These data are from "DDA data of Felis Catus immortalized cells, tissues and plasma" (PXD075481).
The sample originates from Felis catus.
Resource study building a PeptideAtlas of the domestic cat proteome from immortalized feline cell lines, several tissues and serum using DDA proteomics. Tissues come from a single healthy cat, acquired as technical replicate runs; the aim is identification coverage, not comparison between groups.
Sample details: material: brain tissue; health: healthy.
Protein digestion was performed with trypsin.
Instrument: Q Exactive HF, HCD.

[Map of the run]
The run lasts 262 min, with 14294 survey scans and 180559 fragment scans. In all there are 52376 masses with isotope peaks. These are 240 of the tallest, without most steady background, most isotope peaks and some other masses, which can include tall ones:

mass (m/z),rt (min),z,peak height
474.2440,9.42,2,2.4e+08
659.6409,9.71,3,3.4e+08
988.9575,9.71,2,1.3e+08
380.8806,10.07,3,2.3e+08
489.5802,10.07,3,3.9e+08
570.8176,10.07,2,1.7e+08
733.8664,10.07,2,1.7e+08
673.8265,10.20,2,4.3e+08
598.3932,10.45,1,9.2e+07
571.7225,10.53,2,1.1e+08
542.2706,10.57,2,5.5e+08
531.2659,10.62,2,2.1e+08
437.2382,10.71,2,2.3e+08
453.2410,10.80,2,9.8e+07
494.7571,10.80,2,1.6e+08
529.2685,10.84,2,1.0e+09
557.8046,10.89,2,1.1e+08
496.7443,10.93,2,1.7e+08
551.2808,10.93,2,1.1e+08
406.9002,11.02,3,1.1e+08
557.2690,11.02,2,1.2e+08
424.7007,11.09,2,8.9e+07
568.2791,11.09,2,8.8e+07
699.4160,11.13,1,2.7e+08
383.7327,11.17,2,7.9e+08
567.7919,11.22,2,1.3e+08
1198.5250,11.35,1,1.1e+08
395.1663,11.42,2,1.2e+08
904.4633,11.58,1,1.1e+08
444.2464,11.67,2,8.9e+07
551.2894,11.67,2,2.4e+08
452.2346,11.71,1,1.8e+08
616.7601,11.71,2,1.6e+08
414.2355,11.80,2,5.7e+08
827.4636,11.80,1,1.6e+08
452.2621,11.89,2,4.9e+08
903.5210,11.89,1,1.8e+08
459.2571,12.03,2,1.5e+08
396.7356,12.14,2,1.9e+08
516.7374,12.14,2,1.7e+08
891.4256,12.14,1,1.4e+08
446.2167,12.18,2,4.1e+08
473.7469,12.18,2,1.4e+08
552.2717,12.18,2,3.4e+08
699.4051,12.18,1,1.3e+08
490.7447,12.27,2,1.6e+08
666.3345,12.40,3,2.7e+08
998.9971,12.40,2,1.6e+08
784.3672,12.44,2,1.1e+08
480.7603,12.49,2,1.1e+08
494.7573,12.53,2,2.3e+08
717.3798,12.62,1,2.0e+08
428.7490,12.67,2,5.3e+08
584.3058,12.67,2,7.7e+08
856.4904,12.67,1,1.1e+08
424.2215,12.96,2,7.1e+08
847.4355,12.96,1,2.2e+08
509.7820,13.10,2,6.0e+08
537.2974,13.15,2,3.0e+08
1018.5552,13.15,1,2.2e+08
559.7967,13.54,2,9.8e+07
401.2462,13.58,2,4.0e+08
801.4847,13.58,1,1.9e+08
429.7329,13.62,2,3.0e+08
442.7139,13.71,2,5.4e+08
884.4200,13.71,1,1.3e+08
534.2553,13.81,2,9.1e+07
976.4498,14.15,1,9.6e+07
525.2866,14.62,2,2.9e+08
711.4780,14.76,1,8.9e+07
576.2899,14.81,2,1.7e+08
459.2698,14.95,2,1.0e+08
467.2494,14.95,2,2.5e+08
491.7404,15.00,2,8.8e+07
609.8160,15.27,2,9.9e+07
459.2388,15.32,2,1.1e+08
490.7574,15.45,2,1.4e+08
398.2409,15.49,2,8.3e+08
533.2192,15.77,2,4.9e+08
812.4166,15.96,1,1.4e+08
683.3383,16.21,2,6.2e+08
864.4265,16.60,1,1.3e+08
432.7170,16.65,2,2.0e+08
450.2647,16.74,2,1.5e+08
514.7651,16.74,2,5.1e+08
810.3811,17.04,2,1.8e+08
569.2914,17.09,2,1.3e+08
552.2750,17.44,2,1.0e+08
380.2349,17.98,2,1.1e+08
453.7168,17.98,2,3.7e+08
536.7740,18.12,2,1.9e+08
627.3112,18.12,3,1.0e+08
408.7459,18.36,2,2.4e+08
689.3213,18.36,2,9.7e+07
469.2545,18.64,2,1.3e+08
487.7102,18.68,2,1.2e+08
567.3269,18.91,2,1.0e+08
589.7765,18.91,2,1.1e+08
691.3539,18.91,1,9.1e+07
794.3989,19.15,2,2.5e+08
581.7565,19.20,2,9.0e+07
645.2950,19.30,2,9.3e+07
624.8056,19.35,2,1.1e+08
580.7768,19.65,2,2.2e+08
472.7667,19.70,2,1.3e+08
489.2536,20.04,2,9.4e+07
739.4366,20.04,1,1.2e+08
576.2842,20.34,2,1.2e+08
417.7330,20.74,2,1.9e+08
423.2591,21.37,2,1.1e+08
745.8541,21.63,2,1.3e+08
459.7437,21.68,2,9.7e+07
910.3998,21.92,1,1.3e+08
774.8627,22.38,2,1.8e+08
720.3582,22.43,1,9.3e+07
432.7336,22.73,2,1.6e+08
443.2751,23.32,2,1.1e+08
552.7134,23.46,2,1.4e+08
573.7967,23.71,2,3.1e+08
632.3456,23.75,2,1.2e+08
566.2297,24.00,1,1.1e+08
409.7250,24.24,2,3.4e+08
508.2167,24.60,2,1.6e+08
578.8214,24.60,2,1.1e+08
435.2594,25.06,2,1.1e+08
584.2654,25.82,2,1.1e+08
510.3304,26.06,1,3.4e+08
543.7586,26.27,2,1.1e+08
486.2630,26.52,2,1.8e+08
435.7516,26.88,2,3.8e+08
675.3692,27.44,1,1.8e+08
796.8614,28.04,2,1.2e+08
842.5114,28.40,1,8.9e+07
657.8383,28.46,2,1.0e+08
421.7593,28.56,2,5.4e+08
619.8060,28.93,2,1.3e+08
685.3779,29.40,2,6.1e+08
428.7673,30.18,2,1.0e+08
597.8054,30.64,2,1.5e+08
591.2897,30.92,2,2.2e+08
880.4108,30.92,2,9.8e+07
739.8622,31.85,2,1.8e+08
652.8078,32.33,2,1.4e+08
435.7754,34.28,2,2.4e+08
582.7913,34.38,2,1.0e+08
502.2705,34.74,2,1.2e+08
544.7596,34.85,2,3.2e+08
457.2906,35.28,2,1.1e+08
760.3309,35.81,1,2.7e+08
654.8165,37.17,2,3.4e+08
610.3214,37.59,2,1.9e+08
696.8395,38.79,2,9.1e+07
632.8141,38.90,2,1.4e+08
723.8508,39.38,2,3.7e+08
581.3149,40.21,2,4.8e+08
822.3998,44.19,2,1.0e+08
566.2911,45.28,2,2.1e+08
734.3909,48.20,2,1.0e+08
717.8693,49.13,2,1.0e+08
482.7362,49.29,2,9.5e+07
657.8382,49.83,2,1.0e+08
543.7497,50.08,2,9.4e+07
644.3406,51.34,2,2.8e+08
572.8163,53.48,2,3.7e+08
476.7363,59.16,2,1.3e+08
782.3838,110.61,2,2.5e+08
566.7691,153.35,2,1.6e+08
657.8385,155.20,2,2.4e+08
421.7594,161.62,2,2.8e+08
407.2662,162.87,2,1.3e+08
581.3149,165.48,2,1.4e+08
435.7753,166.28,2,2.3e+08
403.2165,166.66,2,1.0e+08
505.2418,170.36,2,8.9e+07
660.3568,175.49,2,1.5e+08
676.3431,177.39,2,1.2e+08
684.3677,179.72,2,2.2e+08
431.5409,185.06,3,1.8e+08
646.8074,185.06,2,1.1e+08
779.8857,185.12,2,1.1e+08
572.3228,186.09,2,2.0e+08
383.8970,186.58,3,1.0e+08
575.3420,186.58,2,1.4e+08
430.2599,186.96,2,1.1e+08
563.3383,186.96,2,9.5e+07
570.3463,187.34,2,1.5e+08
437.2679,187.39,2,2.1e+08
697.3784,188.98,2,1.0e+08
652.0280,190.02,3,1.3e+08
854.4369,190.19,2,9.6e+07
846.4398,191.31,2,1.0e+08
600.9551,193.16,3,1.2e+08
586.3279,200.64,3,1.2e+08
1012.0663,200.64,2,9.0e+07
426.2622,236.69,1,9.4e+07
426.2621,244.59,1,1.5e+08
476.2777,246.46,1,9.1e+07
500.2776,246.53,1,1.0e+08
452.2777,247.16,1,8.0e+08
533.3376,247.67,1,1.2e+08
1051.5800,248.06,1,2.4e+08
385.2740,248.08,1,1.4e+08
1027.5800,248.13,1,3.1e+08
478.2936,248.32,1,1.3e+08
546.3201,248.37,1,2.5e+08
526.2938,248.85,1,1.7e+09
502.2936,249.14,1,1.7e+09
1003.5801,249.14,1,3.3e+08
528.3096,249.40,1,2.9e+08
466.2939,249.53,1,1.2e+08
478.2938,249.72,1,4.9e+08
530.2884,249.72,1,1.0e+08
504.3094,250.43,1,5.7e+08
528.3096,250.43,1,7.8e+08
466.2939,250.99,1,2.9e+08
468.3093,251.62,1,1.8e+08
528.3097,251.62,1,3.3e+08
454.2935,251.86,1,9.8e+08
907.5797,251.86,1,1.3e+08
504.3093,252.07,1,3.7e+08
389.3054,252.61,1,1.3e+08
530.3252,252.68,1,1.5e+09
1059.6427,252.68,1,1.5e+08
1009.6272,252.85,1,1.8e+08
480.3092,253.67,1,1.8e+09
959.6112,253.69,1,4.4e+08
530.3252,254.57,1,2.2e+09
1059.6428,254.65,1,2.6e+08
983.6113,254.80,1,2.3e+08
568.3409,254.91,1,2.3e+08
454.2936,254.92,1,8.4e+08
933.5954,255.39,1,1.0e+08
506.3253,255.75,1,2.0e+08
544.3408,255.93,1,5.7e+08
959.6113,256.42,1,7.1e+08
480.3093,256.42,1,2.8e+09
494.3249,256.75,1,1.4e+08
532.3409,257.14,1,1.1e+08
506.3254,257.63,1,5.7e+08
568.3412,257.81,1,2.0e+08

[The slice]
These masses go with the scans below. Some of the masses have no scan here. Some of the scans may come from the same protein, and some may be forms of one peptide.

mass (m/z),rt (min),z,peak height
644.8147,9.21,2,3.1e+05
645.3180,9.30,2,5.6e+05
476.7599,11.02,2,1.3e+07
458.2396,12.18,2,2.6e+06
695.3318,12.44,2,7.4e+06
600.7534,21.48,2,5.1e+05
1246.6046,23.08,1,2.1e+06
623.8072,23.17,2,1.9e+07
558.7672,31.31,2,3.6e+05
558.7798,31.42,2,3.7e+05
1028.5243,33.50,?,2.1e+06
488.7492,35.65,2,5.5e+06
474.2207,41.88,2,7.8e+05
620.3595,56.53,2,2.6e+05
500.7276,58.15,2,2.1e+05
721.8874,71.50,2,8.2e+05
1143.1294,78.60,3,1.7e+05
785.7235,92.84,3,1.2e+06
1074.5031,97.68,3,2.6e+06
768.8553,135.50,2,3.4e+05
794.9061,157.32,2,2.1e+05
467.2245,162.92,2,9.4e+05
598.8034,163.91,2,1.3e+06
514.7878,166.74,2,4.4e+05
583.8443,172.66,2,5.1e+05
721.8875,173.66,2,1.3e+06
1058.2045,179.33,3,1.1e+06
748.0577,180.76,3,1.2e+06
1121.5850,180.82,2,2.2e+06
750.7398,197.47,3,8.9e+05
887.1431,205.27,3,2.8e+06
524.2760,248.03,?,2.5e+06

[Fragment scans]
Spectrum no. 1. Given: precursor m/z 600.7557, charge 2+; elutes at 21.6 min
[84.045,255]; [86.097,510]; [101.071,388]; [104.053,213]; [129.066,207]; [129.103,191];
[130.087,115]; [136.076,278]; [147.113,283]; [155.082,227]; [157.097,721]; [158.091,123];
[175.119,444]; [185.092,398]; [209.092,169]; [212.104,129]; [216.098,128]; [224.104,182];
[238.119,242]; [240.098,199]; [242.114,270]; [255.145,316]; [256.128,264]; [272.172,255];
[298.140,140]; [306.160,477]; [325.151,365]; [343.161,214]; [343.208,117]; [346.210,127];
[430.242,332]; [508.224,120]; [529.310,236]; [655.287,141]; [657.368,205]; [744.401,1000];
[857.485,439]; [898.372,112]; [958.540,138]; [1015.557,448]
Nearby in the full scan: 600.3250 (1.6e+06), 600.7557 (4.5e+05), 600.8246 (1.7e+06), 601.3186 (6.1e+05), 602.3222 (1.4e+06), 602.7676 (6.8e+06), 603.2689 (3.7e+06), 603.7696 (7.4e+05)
Putative IDs:
#1 SSQDQFSDMR: 0.90
Assigned peaks: 175.119 -> y1+ | 306.160 -> y2+ | 508.224 -> y4+ | 655.287 -> y5+ | 898.372 -> y7+ | 158.091 -> y1-NH3+ | 84.045 -> imm. Q-NH3 | 101.071 -> imm. Q | 104.053 -> imm. M

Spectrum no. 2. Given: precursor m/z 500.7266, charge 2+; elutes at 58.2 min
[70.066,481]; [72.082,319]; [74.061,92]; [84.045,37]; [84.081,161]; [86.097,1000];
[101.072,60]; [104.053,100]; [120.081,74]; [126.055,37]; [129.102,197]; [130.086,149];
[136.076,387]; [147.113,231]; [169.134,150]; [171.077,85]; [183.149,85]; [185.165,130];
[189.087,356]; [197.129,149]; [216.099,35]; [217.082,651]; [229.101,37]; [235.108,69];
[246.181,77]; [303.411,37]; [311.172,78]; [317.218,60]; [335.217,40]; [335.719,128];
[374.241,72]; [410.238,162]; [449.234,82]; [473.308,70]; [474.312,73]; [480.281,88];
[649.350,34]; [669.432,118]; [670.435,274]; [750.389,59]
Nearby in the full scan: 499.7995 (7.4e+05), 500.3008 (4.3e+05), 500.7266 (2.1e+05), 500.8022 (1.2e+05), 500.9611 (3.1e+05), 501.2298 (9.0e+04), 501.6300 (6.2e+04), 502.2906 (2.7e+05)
Putative IDs:
#1 [Gln->pyro-Glu]-QDYMYAVK: 0.75
Assigned peaks: 147.113 -> y1+ | 246.181 -> y2+ | 317.218 -> y3+ | 480.281 -> y4+ | 129.102 -> y1-H2O+ | 130.086 -> y1-NH3+ | 84.045 -> a1+ | 72.082 -> imm. V | 84.081 -> imm. K-NH3 | 101.072 -> imm. Q | 104.053 -> imm. M | 136.076 -> imm. Y

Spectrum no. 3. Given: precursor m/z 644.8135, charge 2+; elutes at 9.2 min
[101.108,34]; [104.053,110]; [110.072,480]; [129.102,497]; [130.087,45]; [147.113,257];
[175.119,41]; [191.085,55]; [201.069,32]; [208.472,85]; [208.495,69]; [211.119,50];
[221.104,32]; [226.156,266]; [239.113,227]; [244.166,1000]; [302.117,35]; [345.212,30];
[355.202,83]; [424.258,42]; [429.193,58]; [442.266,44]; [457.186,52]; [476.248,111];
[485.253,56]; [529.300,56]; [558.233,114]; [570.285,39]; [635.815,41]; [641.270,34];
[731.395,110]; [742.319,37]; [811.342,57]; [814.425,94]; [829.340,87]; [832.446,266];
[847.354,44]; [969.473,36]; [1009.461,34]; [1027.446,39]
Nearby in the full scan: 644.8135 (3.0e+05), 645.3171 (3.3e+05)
Putative IDs:
#1 MSTHTTTSPTPK: 0.99
Assigned peaks: 147.113 -> y1+ | 244.166 -> y2+ | 345.212 -> y3+ | 442.266 -> y4+ | 529.300 -> y5+ | 731.395 -> y7+ | 832.446 -> y8+ | 485.253 -> y9++ | 457.186 -> b4+ | 558.233 -> b5+ | 847.354 -> b8+ | 129.102 -> y1-H2O+ | 130.087 -> y1-NH3+ | 226.156 -> y2-H2O+ | 424.258 -> y4-H2O+ | 814.425 -> y8-H2O+ | 476.248 -> y9-H2O++ | 570.285 -> y11-H2O++ | 201.069 -> b2-H2O+ | 302.117 -> b3-H2O+ | 641.270 -> b6-H2O+ | 742.319 -> b7-H2O+ | 829.340 -> b8-H2O+ | 1027.446 -> b10-H2O+ | 191.085 -> a2+ | 429.193 -> a4+ | 635.815 -> prec-H2O++ | 211.119 -> int(TH-CO) | 221.104 -> int(TH-H2O) | 239.113 -> int(TH) | 101.108 -> imm. K | 104.053 -> imm. M | 110.072 -> imm. H

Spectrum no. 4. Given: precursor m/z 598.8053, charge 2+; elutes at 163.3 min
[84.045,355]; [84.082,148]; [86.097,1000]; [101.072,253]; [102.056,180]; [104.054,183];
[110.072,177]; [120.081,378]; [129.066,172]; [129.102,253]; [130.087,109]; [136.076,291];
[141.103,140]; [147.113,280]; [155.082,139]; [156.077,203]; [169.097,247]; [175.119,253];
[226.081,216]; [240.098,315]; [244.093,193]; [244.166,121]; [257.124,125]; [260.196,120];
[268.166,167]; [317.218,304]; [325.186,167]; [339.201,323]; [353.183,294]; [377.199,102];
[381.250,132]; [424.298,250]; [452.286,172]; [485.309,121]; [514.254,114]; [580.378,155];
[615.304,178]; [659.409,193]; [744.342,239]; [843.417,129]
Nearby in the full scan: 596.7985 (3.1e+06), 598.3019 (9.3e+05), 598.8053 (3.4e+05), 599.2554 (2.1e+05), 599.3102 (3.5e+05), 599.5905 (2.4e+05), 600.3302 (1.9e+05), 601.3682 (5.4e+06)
Putative IDs:
#1 ENMYAVQTLK: 0.90
Assigned peaks: 147.113 -> y1+ | 260.196 -> y2+ | 659.409 -> y6+ | 244.093 -> b2+ | 129.102 -> y1-H2O+ | 130.087 -> y1-NH3+ | 226.081 -> b2-H2O+ | 102.056 -> a1+ | 84.045 -> imm. E-H2O | 84.082 -> imm. K-NH3 | 86.097 -> imm. L/I | 101.072 -> imm. Q | 104.054 -> imm. M | 136.076 -> imm. Y

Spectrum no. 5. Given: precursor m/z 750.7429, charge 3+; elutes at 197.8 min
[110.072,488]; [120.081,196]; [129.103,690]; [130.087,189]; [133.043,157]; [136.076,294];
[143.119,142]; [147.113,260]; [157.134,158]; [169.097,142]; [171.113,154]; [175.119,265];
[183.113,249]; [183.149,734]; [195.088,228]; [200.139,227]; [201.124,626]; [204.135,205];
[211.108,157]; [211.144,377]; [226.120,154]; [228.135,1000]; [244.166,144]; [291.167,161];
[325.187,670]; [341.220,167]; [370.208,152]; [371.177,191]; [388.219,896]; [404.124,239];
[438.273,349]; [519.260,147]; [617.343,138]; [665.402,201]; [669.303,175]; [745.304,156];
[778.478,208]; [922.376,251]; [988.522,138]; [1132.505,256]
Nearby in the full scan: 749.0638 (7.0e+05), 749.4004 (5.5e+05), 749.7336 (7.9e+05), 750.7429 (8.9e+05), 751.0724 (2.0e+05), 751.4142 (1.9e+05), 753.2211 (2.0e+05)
Putative IDs:
#1 LNLPINIVGLAPLC[Carbamidomethyl]ENMPSGK: 0.99
Assigned peaks: 147.113 -> y1+ | 204.135 -> y2+ | 291.167 -> y3+ | 388.219 -> y4+ | 519.260 -> y5+ | 922.376 -> y8+ | 1132.505 -> y10+ | 228.135 -> b2+ | 341.220 -> b3+ | 438.273 -> b4+ | 665.402 -> b6+ | 778.478 -> b7+ | 129.103 -> y1-H2O+ | 130.087 -> y1-NH3+ | 370.208 -> y4-H2O+ | 211.108 -> b2-NH3+ | 200.139 -> a2+ | 143.119 -> int(GL-CO) | 169.097 -> int(AP) | 171.113 -> int(GL) | 183.149 -> int(LP-CO) | 211.144 -> int(LP) | 325.187 -> int(NLP) | 371.177 -> int(PLC[Carbamidomethyl]) | 404.124 -> int(C[Carbamidomethyl]EN) | 745.304 -> int(PLC[Carbamidomethyl]ENM) | 133.043 -> imm. C(cam)

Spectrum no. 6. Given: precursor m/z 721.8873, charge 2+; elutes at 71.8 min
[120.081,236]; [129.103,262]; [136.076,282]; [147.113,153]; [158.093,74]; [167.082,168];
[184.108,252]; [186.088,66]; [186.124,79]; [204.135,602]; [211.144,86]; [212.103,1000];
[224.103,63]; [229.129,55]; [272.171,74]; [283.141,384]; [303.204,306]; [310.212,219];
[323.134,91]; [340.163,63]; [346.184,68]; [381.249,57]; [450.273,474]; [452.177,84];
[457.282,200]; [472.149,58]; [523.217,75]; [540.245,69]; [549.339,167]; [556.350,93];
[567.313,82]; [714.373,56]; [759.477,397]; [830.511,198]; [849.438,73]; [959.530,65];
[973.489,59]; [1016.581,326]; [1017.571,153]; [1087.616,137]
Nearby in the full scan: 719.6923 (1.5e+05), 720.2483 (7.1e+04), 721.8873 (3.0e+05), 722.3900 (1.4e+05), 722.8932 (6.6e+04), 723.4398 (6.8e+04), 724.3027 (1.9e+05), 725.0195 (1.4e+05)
Putative IDs:
#1 GSPNAGEAPLVFVGK: 0.99
Assigned peaks: 147.113 -> y1+ | 204.135 -> y2+ | 303.204 -> y3+ | 450.273 -> y4+ | 549.339 -> y5+ | 759.477 -> y7+ | 830.511 -> y8+ | 1016.581 -> y10+ | 1087.616 -> y11+ | 129.103 -> y1-H2O+ | 186.124 -> y2-H2O+ | 224.103 -> b3-H2O+ | 158.093 -> int(NA-CO) | 184.108 -> int(PN-CO) | 186.088 -> int(NA) | 211.144 -> int(PL) | 212.103 -> int(PN) | 283.141 -> int(PNA) | 310.212 -> int(PLV) | 340.163 -> int(PNAG) | 381.249 -> int(APLV) | 457.282 -> int(PLVF) | 540.245 -> int(PNAGEA) | 556.350 -> int(PLVFV) | 120.081 -> imm. F

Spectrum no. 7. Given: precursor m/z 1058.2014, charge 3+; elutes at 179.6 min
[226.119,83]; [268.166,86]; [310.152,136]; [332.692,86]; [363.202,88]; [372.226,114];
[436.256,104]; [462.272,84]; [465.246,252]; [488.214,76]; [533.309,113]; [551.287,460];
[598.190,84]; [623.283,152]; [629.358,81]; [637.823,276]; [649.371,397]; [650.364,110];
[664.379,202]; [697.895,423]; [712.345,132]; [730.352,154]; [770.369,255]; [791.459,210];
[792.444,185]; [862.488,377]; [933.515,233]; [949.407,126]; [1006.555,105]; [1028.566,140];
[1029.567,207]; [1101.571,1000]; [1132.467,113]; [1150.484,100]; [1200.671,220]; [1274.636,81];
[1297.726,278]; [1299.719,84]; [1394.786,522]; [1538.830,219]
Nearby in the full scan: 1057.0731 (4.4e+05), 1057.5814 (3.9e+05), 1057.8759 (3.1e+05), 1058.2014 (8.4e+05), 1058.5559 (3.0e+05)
Putative IDs:
#1 SPGAFDMSGVGGSLAEAVGSPPPAVAPTPPPPTR selected as M+1: 0.90
Assigned peaks: 664.379 -> y6+ | 332.692 -> y6++ | 862.488 -> y8+ | 933.515 -> y9+ | 1200.671 -> y12+ | 1297.726 -> y13+ | 649.371 -> y13++ | 1394.786 -> y14+ | 697.895 -> y14++ | 1538.830 -> y16+ | 949.407 -> b10+ | 1150.484 -> b13+ | 1132.467 -> b13-H2O+ | 226.119 -> int(PGA) | 268.166 -> int(PAV) | 363.202 -> int(PPPA) | 436.256 -> int(PPAVA) | 462.272 -> int(PPPAV) | 488.214 -> int(PGAFD) | 533.309 -> int(PPPAVA)

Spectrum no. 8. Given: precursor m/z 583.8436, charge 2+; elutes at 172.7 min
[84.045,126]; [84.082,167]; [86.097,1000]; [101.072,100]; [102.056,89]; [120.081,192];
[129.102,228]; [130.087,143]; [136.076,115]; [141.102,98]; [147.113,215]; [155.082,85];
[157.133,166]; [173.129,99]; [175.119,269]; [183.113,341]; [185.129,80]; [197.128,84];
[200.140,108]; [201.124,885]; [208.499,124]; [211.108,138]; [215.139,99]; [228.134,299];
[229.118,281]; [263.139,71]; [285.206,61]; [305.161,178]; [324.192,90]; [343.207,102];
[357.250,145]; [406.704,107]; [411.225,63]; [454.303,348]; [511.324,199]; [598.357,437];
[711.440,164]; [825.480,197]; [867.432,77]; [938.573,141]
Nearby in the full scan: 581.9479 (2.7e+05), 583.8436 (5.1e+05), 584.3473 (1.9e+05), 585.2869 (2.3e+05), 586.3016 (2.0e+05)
Putative IDs:
#1 EVLNISGPPLK: 0.99
Assigned peaks: 147.113 -> y1+ | 357.250 -> y3+ | 454.303 -> y4+ | 511.324 -> y5+ | 598.357 -> y6+ | 711.440 -> y7+ | 825.480 -> y8+ | 938.573 -> y9+ | 229.118 -> b2+ | 129.102 -> y1-H2O+ | 130.087 -> y1-NH3+ | 211.108 -> b2-H2O+ | 324.192 -> b3-H2O+ | 102.056 -> a1+ | 201.124 -> a2+ | 155.082 -> int(GP) | 200.140 -> int(LN-CO) | 228.134 -> int(LN) | 84.045 -> imm. E-H2O | 84.082 -> imm. K-NH3 | 86.097 -> imm. L/I

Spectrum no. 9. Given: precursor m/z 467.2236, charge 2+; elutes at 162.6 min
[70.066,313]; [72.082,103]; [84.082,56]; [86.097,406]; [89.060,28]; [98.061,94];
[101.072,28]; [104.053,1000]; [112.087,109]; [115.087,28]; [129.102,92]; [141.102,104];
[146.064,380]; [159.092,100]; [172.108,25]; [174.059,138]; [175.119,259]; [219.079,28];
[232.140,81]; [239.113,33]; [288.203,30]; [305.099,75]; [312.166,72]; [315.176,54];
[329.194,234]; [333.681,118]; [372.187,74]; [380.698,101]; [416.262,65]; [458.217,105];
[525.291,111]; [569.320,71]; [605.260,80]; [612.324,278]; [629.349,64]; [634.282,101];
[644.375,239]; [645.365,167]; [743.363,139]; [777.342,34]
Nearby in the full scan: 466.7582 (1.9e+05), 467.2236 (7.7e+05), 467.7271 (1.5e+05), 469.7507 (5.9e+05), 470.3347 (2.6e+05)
Putative IDs:
#1 [Acetyl]-MMSGRPGR: 0.99
Assigned peaks: 175.119 -> y1+ | 232.140 -> y2+ | 329.194 -> y3+ | 629.349 -> y6+ | 315.176 -> y6++ | 380.698 -> y7++ | 174.059 -> b1+ | 305.099 -> b2+ | 605.260 -> b5+ | 312.166 -> y3-NH3+ | 525.291 -> y5-NH3+ | 612.324 -> y6-NH3+ | 743.363 -> y7-NH3+ | 372.187 -> y7-NH3++ | 146.064 -> a1+ | 458.217 -> prec-H2O++ | 219.079 -> int(MS) | 70.066 -> imm. P | 104.053 -> imm. M | 112.087 -> imm. R-NH3

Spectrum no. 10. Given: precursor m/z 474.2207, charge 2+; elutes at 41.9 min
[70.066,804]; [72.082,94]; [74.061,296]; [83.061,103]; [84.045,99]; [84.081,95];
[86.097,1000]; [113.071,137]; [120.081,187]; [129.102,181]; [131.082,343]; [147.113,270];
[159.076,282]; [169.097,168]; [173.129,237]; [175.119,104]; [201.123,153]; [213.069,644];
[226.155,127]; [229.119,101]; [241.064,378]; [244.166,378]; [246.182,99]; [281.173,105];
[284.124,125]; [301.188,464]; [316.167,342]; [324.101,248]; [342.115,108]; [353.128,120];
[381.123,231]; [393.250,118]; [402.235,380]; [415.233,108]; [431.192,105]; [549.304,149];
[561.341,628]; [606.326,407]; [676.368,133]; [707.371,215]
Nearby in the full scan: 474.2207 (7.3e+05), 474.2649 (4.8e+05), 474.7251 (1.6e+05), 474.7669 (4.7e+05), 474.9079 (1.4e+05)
Putative IDs:
#1 C[Pyro-carbamidomethyl]PTGFTGPK: 0.75
Assigned peaks: 147.113 -> y1+ | 244.166 -> y2+ | 301.188 -> y3+ | 402.235 -> y4+ | 549.304 -> y5+ | 606.326 -> y6+ | 707.371 -> y7+ | 241.064 -> b2+ | 342.115 -> b3+ | 129.102 -> y1-H2O+ | 226.155 -> y2-H2O+ | 324.101 -> b3-H2O+ | 381.123 -> b4-H2O+ | 213.069 -> a2+ | 131.082 -> int(TG-CO) | 159.076 -> int(TG) | 70.066 -> imm. P | 74.061 -> imm. T | 84.081 -> imm. K-NH3 | 120.081 -> imm. F

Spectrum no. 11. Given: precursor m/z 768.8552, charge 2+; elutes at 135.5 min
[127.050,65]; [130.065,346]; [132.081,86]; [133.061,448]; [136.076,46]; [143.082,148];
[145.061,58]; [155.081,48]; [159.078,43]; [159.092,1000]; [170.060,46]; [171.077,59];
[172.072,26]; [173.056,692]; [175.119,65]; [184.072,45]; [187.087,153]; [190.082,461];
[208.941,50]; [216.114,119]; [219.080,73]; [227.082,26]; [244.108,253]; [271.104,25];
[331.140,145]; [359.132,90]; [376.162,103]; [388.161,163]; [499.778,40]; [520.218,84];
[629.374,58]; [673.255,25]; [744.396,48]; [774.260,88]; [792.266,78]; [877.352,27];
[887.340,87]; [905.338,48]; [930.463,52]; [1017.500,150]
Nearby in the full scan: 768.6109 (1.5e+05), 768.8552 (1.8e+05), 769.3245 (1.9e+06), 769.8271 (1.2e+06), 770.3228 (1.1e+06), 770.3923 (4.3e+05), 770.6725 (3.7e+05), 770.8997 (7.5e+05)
Putative IDs:
#1 SMSDVSADDVQNLR: 0.90
Assigned peaks: 175.119 -> y1+ | 629.374 -> y5+ | 744.396 -> y6+ | 930.463 -> y8+ | 1017.500 -> y9+ | 219.080 -> b2+

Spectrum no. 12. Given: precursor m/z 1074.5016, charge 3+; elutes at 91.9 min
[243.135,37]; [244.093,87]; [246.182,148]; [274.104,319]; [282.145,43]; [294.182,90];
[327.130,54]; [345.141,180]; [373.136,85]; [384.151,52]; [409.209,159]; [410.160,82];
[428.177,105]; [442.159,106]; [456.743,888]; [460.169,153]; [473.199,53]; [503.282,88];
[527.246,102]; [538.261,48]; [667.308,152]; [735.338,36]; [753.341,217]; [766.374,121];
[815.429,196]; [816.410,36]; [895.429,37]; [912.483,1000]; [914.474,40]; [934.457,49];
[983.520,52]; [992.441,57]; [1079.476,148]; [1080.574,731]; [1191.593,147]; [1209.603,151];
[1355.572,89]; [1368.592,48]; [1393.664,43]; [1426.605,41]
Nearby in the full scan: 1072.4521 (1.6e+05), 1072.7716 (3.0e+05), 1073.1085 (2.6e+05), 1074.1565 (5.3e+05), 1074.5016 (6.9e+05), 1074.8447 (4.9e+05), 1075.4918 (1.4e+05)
Putative IDs:
#1 GEGESPPVN[Deamidated]GTEEAAGATGDAIEPAPPSQGAEVK selected as M+1: 0.90
Assigned peaks: 246.182 -> y2+ | 503.282 -> y5+ | 815.429 -> y8+ | 912.483 -> y9+ | 456.743 -> y9++ | 983.520 -> y10+ | 1080.574 -> y11+ | 1209.603 -> y12+ | 244.093 -> b3+ | 373.136 -> b4+ | 460.169 -> b5+ | 753.341 -> b8+ | 1355.572 -> b14+ | 1426.605 -> b15+ | 1191.593 -> y12-H2O+ | 442.159 -> b5-H2O+ | 735.338 -> b8-H2O+ | 345.141 -> a4+ | 243.135 -> int(IE) | 274.104 -> int(GES) | 282.145 -> int(SPP) | 294.182 -> int(PPV) | 409.209 -> int(PPVN[Deamidated]) | 538.261 -> int(PPSQGA)

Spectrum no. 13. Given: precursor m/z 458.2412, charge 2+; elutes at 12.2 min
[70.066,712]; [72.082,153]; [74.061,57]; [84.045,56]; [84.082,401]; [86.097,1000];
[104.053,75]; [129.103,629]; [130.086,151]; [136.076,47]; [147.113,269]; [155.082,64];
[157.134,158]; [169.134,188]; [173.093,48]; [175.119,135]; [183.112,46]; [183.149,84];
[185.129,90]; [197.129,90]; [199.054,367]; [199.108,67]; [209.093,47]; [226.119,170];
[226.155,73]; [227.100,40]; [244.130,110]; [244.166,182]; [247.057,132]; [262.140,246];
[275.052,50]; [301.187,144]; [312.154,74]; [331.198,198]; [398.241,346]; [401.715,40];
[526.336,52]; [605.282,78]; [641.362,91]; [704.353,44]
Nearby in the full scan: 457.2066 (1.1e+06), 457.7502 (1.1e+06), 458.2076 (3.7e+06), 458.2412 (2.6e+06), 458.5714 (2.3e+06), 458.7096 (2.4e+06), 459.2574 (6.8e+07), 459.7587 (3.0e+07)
Putative IDs:
#1 LNDLEPSK: 0.50
#2 ADIDISGPK: 0.10
More than one sequence is compatible with the scan.
Assigned peaks (best match): 147.113 -> y1+ | 331.198 -> y3+ | 129.103 -> y1-H2O+ | 130.086 -> y1-NH3+ | 70.066 -> imm. P | 84.045 -> imm. E-H2O | 84.082 -> imm. K-NH3 | 86.097 -> imm. L/I

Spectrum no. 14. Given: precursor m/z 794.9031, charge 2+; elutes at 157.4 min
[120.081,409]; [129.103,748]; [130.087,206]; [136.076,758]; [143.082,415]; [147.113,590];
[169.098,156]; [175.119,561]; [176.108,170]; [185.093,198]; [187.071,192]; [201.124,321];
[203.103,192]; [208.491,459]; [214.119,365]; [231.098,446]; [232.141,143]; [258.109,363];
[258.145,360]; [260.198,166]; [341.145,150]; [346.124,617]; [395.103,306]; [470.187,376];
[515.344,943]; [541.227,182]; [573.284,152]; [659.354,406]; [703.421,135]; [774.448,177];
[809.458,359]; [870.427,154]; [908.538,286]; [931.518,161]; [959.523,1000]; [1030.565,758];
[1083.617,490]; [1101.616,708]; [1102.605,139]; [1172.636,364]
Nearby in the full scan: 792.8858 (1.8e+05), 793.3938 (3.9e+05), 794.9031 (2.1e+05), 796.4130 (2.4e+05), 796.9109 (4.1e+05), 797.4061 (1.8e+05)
Putative IDs:
#1 TEDAAAAGQASSLLAGR: 0.99
Assigned peaks: 175.119 -> y1+ | 232.141 -> y2+ | 703.421 -> y7+ | 774.448 -> y8+ | 959.523 -> y10+ | 1030.565 -> y11+ | 1101.616 -> y12+ | 1172.636 -> y13+ | 231.098 -> b2+ | 346.124 -> b3+ | 470.187 -> b5-H2O+ | 541.227 -> b6-H2O+ | 203.103 -> a2+ | 214.119 -> int(AAA) | 258.109 -> int(DAA)

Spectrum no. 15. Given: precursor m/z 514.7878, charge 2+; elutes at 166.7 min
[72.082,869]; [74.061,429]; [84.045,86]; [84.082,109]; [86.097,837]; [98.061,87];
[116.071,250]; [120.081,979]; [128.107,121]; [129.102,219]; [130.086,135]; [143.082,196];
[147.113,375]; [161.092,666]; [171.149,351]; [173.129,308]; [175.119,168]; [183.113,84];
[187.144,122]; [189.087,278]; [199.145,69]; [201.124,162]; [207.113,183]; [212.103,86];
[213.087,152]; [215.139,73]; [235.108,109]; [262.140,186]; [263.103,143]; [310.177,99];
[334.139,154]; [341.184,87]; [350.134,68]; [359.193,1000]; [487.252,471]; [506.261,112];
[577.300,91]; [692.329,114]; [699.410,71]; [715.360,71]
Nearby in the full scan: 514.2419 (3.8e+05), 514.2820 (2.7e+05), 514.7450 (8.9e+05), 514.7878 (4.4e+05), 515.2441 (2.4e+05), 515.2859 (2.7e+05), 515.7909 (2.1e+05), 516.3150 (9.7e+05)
Putative IDs:
#1 VTLLDPNEK: 0.99
Assigned peaks: 147.113 -> y1+ | 487.252 -> y4+ | 715.360 -> y6+ | 201.124 -> b2+ | 129.102 -> y1-H2O+ | 130.086 -> y1-NH3+ | 183.113 -> b2-H2O+ | 173.129 -> a2+ | 72.082 -> imm. V | 74.061 -> imm. T | 84.045 -> imm. E-H2O | 84.082 -> imm. K-NH3 | 86.097 -> imm. L/I
Apparently also in the isolation window: TSFDAFPDK (2+, m/z 514.24): 189.087 -> b2+ | 262.140 -> y2+ | 359.193 -> y3+ | 506.261 -> y4+ | 577.300 -> y5+ | 692.329 -> y6+

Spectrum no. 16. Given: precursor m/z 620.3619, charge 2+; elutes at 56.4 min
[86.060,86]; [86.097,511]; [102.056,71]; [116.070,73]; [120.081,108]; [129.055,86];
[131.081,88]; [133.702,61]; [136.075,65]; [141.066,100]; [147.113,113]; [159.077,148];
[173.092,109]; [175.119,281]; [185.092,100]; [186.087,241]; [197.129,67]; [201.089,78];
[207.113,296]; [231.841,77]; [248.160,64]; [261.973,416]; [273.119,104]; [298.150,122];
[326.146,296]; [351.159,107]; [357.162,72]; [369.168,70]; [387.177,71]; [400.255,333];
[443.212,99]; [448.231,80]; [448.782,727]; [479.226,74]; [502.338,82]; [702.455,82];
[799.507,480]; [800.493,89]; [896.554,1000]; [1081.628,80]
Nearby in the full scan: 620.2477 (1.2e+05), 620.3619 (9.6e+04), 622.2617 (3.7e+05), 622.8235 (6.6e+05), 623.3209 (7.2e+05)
Putative IDs:
#1 GTGGAPPTVTLLR: 0.95
Assigned peaks: 175.119 -> y1+ | 502.338 -> y4+ | 702.455 -> y6+ | 799.507 -> y7+ | 400.255 -> y7++ | 896.554 -> y8+ | 448.782 -> y8++ | 1081.628 -> y11+ | 159.077 -> b2+ | 273.119 -> b4+ | 141.066 -> b2-H2O+ | 326.146 -> b5-H2O+ | 131.081 -> a2+ | 186.087 -> int(GGA) | 86.097 -> imm. L/I

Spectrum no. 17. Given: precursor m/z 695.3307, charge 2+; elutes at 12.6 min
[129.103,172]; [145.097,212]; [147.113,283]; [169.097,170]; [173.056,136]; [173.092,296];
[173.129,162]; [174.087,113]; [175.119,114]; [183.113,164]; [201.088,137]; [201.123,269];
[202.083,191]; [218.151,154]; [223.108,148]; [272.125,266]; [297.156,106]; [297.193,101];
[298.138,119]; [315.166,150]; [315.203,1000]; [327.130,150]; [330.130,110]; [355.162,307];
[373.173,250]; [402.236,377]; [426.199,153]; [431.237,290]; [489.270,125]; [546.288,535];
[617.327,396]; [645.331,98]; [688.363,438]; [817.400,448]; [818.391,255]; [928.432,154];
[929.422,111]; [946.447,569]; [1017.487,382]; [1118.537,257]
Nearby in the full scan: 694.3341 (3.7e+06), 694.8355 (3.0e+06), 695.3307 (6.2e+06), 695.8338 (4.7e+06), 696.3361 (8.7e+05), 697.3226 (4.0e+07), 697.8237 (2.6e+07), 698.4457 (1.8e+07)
Putative IDs:
#1 GDVTAEEAAGSSPAK: 0.99
Assigned peaks: 147.113 -> y1+ | 218.151 -> y2+ | 315.203 -> y3+ | 402.236 -> y4+ | 489.270 -> y5+ | 546.288 -> y6+ | 617.327 -> y7+ | 688.363 -> y8+ | 817.400 -> y9+ | 946.447 -> y10+ | 1017.487 -> y11+ | 1118.537 -> y12+ | 173.056 -> b2+ | 272.125 -> b3+ | 373.173 -> b4+ | 129.103 -> y1-H2O+ | 201.123 -> y2-NH3+ | 297.193 -> y3-H2O+ | 928.432 -> y10-H2O+ | 929.422 -> y10-NH3+ | 355.162 -> b4-H2O+ | 426.199 -> b5-H2O+ | 145.097 -> int(TA-CO) | 169.097 -> int(PA) | 173.092 -> int(TA) | 201.088 -> int(AE) | 330.130 -> int(AEE)

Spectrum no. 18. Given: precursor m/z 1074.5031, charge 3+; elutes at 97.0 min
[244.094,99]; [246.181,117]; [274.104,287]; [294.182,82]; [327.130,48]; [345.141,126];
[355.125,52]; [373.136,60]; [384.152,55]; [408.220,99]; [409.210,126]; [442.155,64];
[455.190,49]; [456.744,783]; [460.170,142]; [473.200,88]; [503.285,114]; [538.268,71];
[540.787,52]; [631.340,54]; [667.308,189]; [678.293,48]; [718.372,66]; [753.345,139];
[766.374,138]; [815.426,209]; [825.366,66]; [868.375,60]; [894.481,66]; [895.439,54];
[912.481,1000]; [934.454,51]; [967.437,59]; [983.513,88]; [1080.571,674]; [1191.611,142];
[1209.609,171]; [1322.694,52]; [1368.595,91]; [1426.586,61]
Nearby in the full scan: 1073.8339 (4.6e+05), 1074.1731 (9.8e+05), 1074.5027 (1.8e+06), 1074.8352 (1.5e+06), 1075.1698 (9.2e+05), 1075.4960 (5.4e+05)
Putative IDs:
#1 GEGESPPVN[Deamidated]GTEEAAGATGDAIEPAPPSQGAEVK selected as M+1: 0.90
Assigned peaks: 246.181 -> y2+ | 503.285 -> y5+ | 631.340 -> y6+ | 718.372 -> y7+ | 815.426 -> y8+ | 408.220 -> y8++ | 912.481 -> y9+ | 456.744 -> y9++ | 983.513 -> y10+ | 1080.571 -> y11+ | 540.787 -> y11++ | 1209.609 -> y12+ | 1322.694 -> y13+ | 244.094 -> b3+ | 373.136 -> b4+ | 460.170 -> b5+ | 753.345 -> b8+ | 868.375 -> b9+ | 1426.586 -> b15+ | 894.481 -> y9-H2O+ | 895.439 -> y9-NH3+ | 1191.611 -> y12-H2O+ | 355.125 -> b4-H2O+ | 442.155 -> b5-H2O+ | 345.141 -> a4+ | 274.104 -> int(GES) | 294.182 -> int(PPV) | 409.210 -> int(PPVN[Deamidated])

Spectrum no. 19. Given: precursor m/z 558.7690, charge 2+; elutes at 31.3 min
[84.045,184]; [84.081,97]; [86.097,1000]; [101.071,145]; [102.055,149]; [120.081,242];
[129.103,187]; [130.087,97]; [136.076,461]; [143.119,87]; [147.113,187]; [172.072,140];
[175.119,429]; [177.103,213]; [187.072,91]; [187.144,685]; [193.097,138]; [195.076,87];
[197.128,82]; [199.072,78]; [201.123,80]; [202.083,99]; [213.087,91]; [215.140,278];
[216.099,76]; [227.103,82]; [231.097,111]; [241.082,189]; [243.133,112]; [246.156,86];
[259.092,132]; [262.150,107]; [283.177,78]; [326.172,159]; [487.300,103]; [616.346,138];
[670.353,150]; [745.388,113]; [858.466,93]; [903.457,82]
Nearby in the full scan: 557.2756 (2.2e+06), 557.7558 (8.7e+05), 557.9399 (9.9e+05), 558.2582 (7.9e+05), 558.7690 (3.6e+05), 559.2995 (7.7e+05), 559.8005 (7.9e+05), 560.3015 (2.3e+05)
Putative IDs:
#1 EELEELQAR: 0.90
Assigned peaks: 175.119 -> y1+ | 246.156 -> y2+ | 487.300 -> y4+ | 616.346 -> y5+ | 745.388 -> y6+ | 858.466 -> y7+ | 259.092 -> b2+ | 241.082 -> b2-H2O+ | 102.055 -> a1+ | 231.097 -> a2+ | 84.045 -> imm. E-H2O | 86.097 -> imm. L/I | 101.071 -> imm. Q

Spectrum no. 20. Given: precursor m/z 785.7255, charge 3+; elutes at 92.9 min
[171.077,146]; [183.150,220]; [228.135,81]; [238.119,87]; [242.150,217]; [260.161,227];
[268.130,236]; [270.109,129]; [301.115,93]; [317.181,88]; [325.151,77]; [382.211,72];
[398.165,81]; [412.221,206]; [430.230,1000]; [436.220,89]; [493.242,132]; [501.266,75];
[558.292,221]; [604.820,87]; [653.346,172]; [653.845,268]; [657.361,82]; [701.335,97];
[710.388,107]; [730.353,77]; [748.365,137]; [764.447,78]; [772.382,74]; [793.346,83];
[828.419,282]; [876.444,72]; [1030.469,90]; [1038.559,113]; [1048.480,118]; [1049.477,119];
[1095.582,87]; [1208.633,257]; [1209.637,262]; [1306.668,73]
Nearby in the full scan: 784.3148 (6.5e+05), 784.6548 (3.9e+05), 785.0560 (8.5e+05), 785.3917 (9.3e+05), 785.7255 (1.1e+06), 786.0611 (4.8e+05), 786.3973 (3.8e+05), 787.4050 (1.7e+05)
Putative IDs: no peptide assigned

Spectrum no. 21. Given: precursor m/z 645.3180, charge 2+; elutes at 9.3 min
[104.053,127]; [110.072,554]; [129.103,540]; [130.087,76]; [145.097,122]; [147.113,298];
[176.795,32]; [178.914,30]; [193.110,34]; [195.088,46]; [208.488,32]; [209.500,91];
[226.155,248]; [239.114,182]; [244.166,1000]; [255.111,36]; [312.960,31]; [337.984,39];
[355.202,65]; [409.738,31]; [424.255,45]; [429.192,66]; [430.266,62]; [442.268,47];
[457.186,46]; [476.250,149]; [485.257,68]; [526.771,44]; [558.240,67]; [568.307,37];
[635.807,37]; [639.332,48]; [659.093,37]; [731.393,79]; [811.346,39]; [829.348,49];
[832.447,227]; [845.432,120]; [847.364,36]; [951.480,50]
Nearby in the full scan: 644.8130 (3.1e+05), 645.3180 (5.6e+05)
Putative IDs:
#1 MSTHTTTSPTPK selected as M+1: 0.99
Assigned peaks: 147.113 -> y1+ | 244.166 -> y2+ | 442.268 -> y4+ | 731.393 -> y7+ | 832.447 -> y8+ | 485.257 -> y9++ | 457.186 -> b4+ | 558.240 -> b5+ | 847.364 -> b8+ | 129.103 -> y1-H2O+ | 130.087 -> y1-NH3+ | 226.155 -> y2-H2O+ | 424.255 -> y4-H2O+ | 951.480 -> y9-H2O+ | 476.250 -> y9-H2O++ | 526.771 -> y10-H2O++ | 829.348 -> b8-H2O+ | 429.192 -> a4+ | 635.807 -> prec-H2O++ | 239.114 -> int(TH) | 104.053 -> imm. M | 110.072 -> imm. H

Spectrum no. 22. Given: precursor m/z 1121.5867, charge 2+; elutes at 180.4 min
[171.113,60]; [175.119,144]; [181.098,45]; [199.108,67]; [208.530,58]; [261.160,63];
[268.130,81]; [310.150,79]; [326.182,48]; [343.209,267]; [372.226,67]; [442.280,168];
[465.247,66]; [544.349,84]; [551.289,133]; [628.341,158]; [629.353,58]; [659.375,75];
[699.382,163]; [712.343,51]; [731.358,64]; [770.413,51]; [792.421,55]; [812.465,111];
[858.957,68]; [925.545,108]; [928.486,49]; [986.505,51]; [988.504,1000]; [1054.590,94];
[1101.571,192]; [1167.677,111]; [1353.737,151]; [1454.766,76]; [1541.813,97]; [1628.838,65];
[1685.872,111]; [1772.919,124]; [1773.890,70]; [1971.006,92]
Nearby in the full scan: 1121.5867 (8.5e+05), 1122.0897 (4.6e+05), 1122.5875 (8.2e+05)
Putative IDs:
#1 SALPTSGSSTGELELLAGEVPAR: 0.99
Assigned peaks: 175.119 -> y1+ | 343.209 -> y3+ | 442.280 -> y4+ | 628.341 -> y6+ | 699.382 -> y7+ | 812.465 -> y8+ | 925.545 -> y9+ | 1054.590 -> y10+ | 1167.677 -> y11+ | 1353.737 -> y13+ | 1454.766 -> y14+ | 1541.813 -> y15+ | 1628.838 -> y16+ | 1685.872 -> y17+ | 1772.919 -> y18+ | 1971.006 -> y20+ | 326.182 -> y3-NH3+ | 928.486 -> y19-H2O++ | 171.113 -> int(PT-CO) | 181.098 -> int(PT-H2O) | 199.108 -> int(PT)

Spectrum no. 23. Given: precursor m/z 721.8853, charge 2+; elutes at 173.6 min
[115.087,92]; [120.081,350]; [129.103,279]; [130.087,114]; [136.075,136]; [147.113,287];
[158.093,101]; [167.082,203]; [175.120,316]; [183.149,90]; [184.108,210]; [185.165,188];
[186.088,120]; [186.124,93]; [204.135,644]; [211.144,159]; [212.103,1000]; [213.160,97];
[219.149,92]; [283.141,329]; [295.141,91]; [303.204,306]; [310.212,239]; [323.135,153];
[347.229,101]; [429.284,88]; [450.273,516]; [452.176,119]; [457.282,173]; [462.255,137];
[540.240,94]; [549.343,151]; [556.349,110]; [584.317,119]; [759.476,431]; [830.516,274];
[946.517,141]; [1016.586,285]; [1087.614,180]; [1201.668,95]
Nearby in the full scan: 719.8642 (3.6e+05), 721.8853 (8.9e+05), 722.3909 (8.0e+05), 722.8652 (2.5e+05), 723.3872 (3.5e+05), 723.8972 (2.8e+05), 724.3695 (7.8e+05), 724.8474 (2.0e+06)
The same precursor as scan 6, but 102 min later. Recurring here: scan 6's y2+, y3+, y4+, y5+, y7+, y8+, y10+ and y11+.
Putative IDs:
#1 GSPNAGEAPLVFVGK: 0.99
Assigned peaks: 147.113 -> y1+ | 204.135 -> y2+ | 303.204 -> y3+ | 450.273 -> y4+ | 549.343 -> y5+ | 759.476 -> y7+ | 830.516 -> y8+ | 1016.586 -> y10+ | 1087.614 -> y11+ | 1201.668 -> y12+ | 129.103 -> y1-H2O+ | 130.087 -> y1-NH3+ | 186.124 -> y2-H2O+ | 158.093 -> int(NA-CO) | 183.149 -> int(PL-CO) | 184.108 -> int(PN-CO) | 185.165 -> int(LV-CO) | 186.088 -> int(NA) | 211.144 -> int(PL) | 212.103 -> int(PN) | 213.160 -> int(LV) | 283.141 -> int(PNA) | 310.212 -> int(PLV) | 457.282 -> int(PLVF) | 540.240 -> int(PNAGEA) | 556.349 -> int(PLVFV) | 120.081 -> imm. F

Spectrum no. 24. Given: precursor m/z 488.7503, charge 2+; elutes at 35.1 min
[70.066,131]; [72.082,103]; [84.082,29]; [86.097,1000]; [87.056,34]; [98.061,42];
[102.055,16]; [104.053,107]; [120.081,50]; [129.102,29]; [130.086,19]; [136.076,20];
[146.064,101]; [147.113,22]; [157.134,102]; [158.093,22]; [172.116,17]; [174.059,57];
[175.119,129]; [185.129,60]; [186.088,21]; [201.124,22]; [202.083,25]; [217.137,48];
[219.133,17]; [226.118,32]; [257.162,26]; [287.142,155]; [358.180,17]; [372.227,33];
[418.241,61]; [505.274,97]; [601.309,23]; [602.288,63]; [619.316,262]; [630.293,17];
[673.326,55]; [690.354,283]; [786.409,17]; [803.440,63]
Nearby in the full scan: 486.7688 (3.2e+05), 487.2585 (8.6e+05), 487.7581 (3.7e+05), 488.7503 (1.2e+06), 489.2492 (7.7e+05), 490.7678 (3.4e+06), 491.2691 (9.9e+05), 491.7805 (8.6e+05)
Putative IDs:
#1 [Acetyl]-MLANSGSVR: 0.99
Assigned peaks: 175.119 -> y1+ | 418.241 -> y4+ | 505.274 -> y5+ | 619.316 -> y6+ | 690.354 -> y7+ | 803.440 -> y8+ | 174.059 -> b1+ | 287.142 -> b2+ | 358.180 -> b3+ | 158.093 -> y1-NH3+ | 257.162 -> y2-NH3+ | 601.309 -> y6-H2O+ | 602.288 -> y6-NH3+ | 673.326 -> y7-NH3+ | 786.409 -> y8-NH3+ | 146.064 -> a1+ | 157.134 -> int(LA-CO) | 185.129 -> int(LA) | 186.088 -> int(AN) | 202.083 -> int(NS) | 72.082 -> imm. V | 86.097 -> imm. L/I | 87.056 -> imm. N | 104.053 -> imm. M

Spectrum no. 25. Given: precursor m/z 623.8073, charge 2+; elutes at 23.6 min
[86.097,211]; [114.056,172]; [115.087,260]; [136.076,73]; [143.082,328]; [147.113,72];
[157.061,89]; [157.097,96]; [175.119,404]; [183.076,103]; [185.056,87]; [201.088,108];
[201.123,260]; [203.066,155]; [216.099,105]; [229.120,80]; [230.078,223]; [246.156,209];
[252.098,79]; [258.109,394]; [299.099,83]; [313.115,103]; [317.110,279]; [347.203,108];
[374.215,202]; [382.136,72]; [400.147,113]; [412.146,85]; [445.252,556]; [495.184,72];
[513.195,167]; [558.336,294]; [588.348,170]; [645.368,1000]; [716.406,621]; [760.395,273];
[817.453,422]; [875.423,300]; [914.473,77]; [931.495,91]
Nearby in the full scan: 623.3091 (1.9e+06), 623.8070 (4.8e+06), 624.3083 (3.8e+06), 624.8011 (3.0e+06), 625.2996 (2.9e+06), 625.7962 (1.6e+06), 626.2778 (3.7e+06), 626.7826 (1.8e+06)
Putative IDs:
#1 AADLDGDQIATR selected as M+1: 0.98
Assigned peaks: 175.119 -> y1+ | 347.203 -> y3+ | 588.348 -> y5+ | 760.395 -> y7+ | 875.423 -> y8+ | 143.082 -> b2+ | 258.109 -> b3+ | 115.087 -> a2+ | 86.097 -> imm. L/I

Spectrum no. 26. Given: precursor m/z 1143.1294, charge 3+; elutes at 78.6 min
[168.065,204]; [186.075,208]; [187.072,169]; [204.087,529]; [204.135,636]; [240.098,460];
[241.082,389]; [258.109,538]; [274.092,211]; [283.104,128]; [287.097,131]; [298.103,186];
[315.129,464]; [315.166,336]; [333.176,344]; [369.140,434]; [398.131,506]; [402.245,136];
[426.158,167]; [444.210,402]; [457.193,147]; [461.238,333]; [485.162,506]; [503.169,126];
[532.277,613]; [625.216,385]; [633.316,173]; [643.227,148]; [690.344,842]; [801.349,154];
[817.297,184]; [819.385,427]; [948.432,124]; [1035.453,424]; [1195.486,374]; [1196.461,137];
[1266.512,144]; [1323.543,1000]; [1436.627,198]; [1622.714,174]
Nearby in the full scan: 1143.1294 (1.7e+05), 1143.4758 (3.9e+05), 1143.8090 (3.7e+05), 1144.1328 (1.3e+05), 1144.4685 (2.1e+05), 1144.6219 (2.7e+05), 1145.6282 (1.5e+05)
Putative IDs:
#1 EGGGDSSASSPTEEEQEQGEIGAC[Carbamidomethyl]SEEGTAQEGK: 0.90
Assigned peaks: 204.135 -> y2+ | 333.176 -> y3+ | 461.238 -> y4+ | 532.277 -> y5+ | 633.316 -> y6+ | 690.344 -> y7+ | 819.385 -> y8+ | 948.432 -> y9+ | 1035.453 -> y10+ | 1195.486 -> y11+ | 1266.512 -> y12+ | 1323.543 -> y13+ | 1436.627 -> y14+ | 1622.714 -> y16+ | 187.072 -> b2+ | 503.169 -> b6+ | 315.166 -> y3-H2O+ | 444.210 -> y4-NH3+ | 283.104 -> b4-H2O+ | 398.131 -> b5-H2O+ | 485.162 -> b6-H2O+ | 643.227 -> b8-H2O+ | 817.297 -> b10-H2O+ | 240.098 -> int(EQ-H2O) | 258.109 -> int(EQ) | 287.097 -> int(GGGD) | 315.129 -> int(EQG) | 457.193 -> int(PTEE)

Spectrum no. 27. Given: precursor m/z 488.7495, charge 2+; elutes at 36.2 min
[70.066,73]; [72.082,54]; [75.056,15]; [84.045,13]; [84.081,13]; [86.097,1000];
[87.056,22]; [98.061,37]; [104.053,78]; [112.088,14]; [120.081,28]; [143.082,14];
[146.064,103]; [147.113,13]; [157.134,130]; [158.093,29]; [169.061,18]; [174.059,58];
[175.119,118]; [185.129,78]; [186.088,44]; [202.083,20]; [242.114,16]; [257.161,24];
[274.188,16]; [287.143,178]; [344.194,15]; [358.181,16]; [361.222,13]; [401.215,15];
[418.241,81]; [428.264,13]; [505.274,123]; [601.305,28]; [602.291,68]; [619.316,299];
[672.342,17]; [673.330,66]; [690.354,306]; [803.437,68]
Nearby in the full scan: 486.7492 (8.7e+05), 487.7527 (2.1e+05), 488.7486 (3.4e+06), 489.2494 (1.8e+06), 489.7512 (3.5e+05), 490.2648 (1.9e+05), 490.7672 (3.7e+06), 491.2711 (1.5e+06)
The same precursor as scan 24. Shared peaks include scan 24's b2+, b3+, y1+, y4+, y5+, y6+, y7+ and y8+.
Putative IDs:
#1 [Acetyl]-MLANSGSVR: 0.99
Assigned peaks: 175.119 -> y1+ | 274.188 -> y2+ | 361.222 -> y3+ | 418.241 -> y4+ | 505.274 -> y5+ | 619.316 -> y6+ | 690.354 -> y7+ | 803.437 -> y8+ | 174.059 -> b1+ | 287.143 -> b2+ | 358.181 -> b3+ | 158.093 -> y1-NH3+ | 257.161 -> y2-NH3+ | 344.194 -> y3-NH3+ | 401.215 -> y4-NH3+ | 601.305 -> y6-H2O+ | 602.291 -> y6-NH3+ | 672.342 -> y7-H2O+ | 673.330 -> y7-NH3+ | 146.064 -> a1+ | 157.134 -> int(LA-CO) | 185.129 -> int(LA) | 186.088 -> int(AN) | 202.083 -> int(NS) | 72.082 -> imm. V | 86.097 -> imm. L/I | 87.056 -> imm. N | 104.053 -> imm. M | 112.088 -> imm. R-NH3

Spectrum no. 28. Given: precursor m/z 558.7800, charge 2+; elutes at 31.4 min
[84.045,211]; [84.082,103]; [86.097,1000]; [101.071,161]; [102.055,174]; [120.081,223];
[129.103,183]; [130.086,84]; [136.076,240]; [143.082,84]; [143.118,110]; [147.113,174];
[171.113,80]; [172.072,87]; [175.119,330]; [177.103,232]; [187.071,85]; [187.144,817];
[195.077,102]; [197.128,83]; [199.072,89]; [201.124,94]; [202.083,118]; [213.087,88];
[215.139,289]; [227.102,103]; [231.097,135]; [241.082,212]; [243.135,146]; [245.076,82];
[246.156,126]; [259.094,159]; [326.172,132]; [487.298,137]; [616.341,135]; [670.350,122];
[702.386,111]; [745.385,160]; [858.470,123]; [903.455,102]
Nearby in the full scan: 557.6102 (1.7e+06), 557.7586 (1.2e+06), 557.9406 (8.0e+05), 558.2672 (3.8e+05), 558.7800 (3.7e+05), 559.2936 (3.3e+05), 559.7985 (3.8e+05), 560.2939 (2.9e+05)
The same precursor as scan 19 and at about the same time. The peaks in common include that scan's b2+, y1+, y2+, y4+, y5+, y6+ and y7+.
Putative IDs:
#1 EELEELQAR: 0.99
Assigned peaks: 175.119 -> y1+ | 246.156 -> y2+ | 487.298 -> y4+ | 616.341 -> y5+ | 745.385 -> y6+ | 858.470 -> y7+ | 259.094 -> b2+ | 241.082 -> b2-H2O+ | 102.055 -> a1+ | 231.097 -> a2+ | 84.045 -> imm. E-H2O | 86.097 -> imm. L/I | 101.071 -> imm. Q

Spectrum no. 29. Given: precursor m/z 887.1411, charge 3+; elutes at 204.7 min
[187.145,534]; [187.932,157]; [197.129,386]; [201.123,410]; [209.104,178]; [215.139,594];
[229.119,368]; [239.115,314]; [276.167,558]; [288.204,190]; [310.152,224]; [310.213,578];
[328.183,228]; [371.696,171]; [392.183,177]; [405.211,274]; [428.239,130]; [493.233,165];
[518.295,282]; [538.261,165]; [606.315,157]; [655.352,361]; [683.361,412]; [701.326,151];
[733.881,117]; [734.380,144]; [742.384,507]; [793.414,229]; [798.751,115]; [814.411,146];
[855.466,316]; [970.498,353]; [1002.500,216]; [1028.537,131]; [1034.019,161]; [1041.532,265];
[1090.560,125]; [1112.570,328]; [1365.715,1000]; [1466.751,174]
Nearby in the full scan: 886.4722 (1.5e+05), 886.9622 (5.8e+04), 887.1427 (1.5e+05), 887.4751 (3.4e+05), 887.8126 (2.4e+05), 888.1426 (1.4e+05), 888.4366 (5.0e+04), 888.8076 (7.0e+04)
Putative IDs: no confident match

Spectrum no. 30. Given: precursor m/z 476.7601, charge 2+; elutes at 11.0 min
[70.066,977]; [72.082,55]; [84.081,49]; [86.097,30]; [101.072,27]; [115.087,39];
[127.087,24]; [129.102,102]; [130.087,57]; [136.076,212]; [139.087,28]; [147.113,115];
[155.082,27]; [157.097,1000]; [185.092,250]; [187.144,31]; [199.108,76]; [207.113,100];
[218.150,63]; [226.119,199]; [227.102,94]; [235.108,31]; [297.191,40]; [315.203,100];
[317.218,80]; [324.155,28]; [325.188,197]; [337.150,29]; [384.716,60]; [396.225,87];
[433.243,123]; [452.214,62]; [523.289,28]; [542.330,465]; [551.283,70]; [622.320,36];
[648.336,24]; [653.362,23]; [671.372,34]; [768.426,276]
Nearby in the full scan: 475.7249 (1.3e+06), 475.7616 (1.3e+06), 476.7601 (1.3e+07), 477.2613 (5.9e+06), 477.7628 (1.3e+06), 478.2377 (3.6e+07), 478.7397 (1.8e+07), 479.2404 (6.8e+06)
Putative IDs:
#1 SPPEPQVAK: 0.99
Assigned peaks: 147.113 -> y1+ | 218.150 -> y2+ | 317.218 -> y3+ | 542.330 -> y5+ | 671.372 -> y6+ | 768.426 -> y7+ | 384.716 -> y7++ | 433.243 -> y8++ | 185.092 -> b2+ | 129.102 -> y1-H2O+ | 130.087 -> y1-NH3+ | 653.362 -> y6-H2O+ | 157.097 -> a2+ | 199.108 -> int(PE-CO) | 226.119 -> int(PQ) | 227.102 -> int(PE) | 324.155 -> int(PPE) | 325.188 -> int(PQV) | 396.225 -> int(PQVA) | 452.214 -> int(PEPQ) | 551.283 -> int(PEPQV) | 622.320 -> int(PEPQVA) | 648.336 -> int(PPEPQV) | 70.066 -> imm. P | 72.082 -> imm. V | 84.081 -> imm. K-NH3 | 101.072 -> imm. Q

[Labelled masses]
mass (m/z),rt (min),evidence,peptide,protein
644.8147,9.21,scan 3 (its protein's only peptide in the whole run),MSTHTTTSPTPK,RIPOR1 (rests on one peptide)
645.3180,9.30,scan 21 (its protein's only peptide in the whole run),MSTHTTTSPTPK selected as M+1,RIPOR1 (rests on one peptide)
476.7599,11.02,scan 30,SPPEPQVAK,CYB5R1
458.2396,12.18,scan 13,LNDLEPSK (uncertain),"VAPA, if the peptide is right"
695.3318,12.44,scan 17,GDVTAEEAAGSSPAK,MARCKSL1
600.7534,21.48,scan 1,SSQDQFSDMR,LMO7
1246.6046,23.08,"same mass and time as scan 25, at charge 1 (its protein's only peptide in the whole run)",AADLDGDQIATR selected as M+1,RCN1 (rests on one peptide)
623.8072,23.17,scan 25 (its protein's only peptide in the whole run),AADLDGDQIATR selected as M+1,RCN1 (rests on one peptide)
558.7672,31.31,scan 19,EELEELQAR,CYB5R1
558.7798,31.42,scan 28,EELEELQAR,CYB5R1
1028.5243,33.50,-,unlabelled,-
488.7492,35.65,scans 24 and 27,[Acetyl]-MLANSGSVR,DPYSL5
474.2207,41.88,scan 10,C[Pyro-carbamidomethyl]PTGFTGPK (uncertain),"LRP1, if the peptide is right"
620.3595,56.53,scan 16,GTGGAPPTVTLLR,LRP1
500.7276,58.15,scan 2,[Gln->pyro-Glu]-QDYMYAVK (uncertain),"NADH dehydrogenase [ubiquinone] 1 subunit C2 (A0ABI8AGC1), if the peptide is right"
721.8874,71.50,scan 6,GSPNAGEAPLVFVGK,LAP3
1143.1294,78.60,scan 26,EGGGDSSASSPTEEEQEQGEIGAC[Carbamidomethyl]SEEGTAQEGK,MARCKSL1
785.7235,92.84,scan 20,unlabelled,-
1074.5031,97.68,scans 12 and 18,GEGESPPVN[Deamidated]GTEEAAGATGDAIEPAPPSQGAEVK selected as M+1,MARCKSL1
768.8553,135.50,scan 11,SMSDVSADDVQNLR,LMO7
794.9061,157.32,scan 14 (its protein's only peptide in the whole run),TEDAAAAGQASSLLAGR,COL18A1 (rests on one peptide)
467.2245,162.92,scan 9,[Acetyl]-MMSGRPGR,NADH dehydrogenase [ubiquinone] 1 subunit C2 (A0ABI8AGC1)
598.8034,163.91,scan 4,ENMYAVQTLK,EPN1
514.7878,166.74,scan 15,VTLLDPNEK,CYB5R1
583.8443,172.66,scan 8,EVLNISGPPLK,LAP3
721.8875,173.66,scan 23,GSPNAGEAPLVFVGK,LAP3
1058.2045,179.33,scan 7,SPGAFDMSGVGGSLAEAVGSPPPAVAPTPPPPTR selected as M+1,EPN1
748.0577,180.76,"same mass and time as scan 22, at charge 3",SALPTSGSSTGELELLAGEVPAR,EPN1
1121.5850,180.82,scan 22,SALPTSGSSTGELELLAGEVPAR,EPN1
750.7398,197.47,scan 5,LNLPINIVGLAPLC[Carbamidomethyl]ENMPSGK,LAP3
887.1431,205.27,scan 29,unlabelled,-
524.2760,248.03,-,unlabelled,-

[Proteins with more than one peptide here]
- Scans 1 and 11: 2 peptides of LIM domain 7 (LMO7, A0ABI7W017). These scans cover residues 811-824 and 1141-1150 of its 1788 residues.
- Scans 4, 7 and 22: 3 peptides of ENTH domain-containing protein (EPN1, A0ABI7ZUU4). These scans cover residues 169-178 and 478-534 of its 642 residues.
- Scans 5, 6, 8 and 23: 3 peptides of Cytosol aminopeptidase (LAP3, A0ABI7ZES9). These scans cover residues 69-79, 286-300 and 340-360 of its 537 residues.
- Scans 12, 17, 18 and 26: 3 peptides of MARCKS-related protein (MARCKSL1, A0ABI8AMI0). These scans cover residues 101-115, 134-167 and 201-234 of its 288 residues.
- Scans 15, 19, 28 and 30: 3 peptides of NADH-cytochrome b5 reductase (CYB5R1, A0ABI7XJ57). These scans cover residues 38-46, 169-177 and 224-232 of its 305 residues.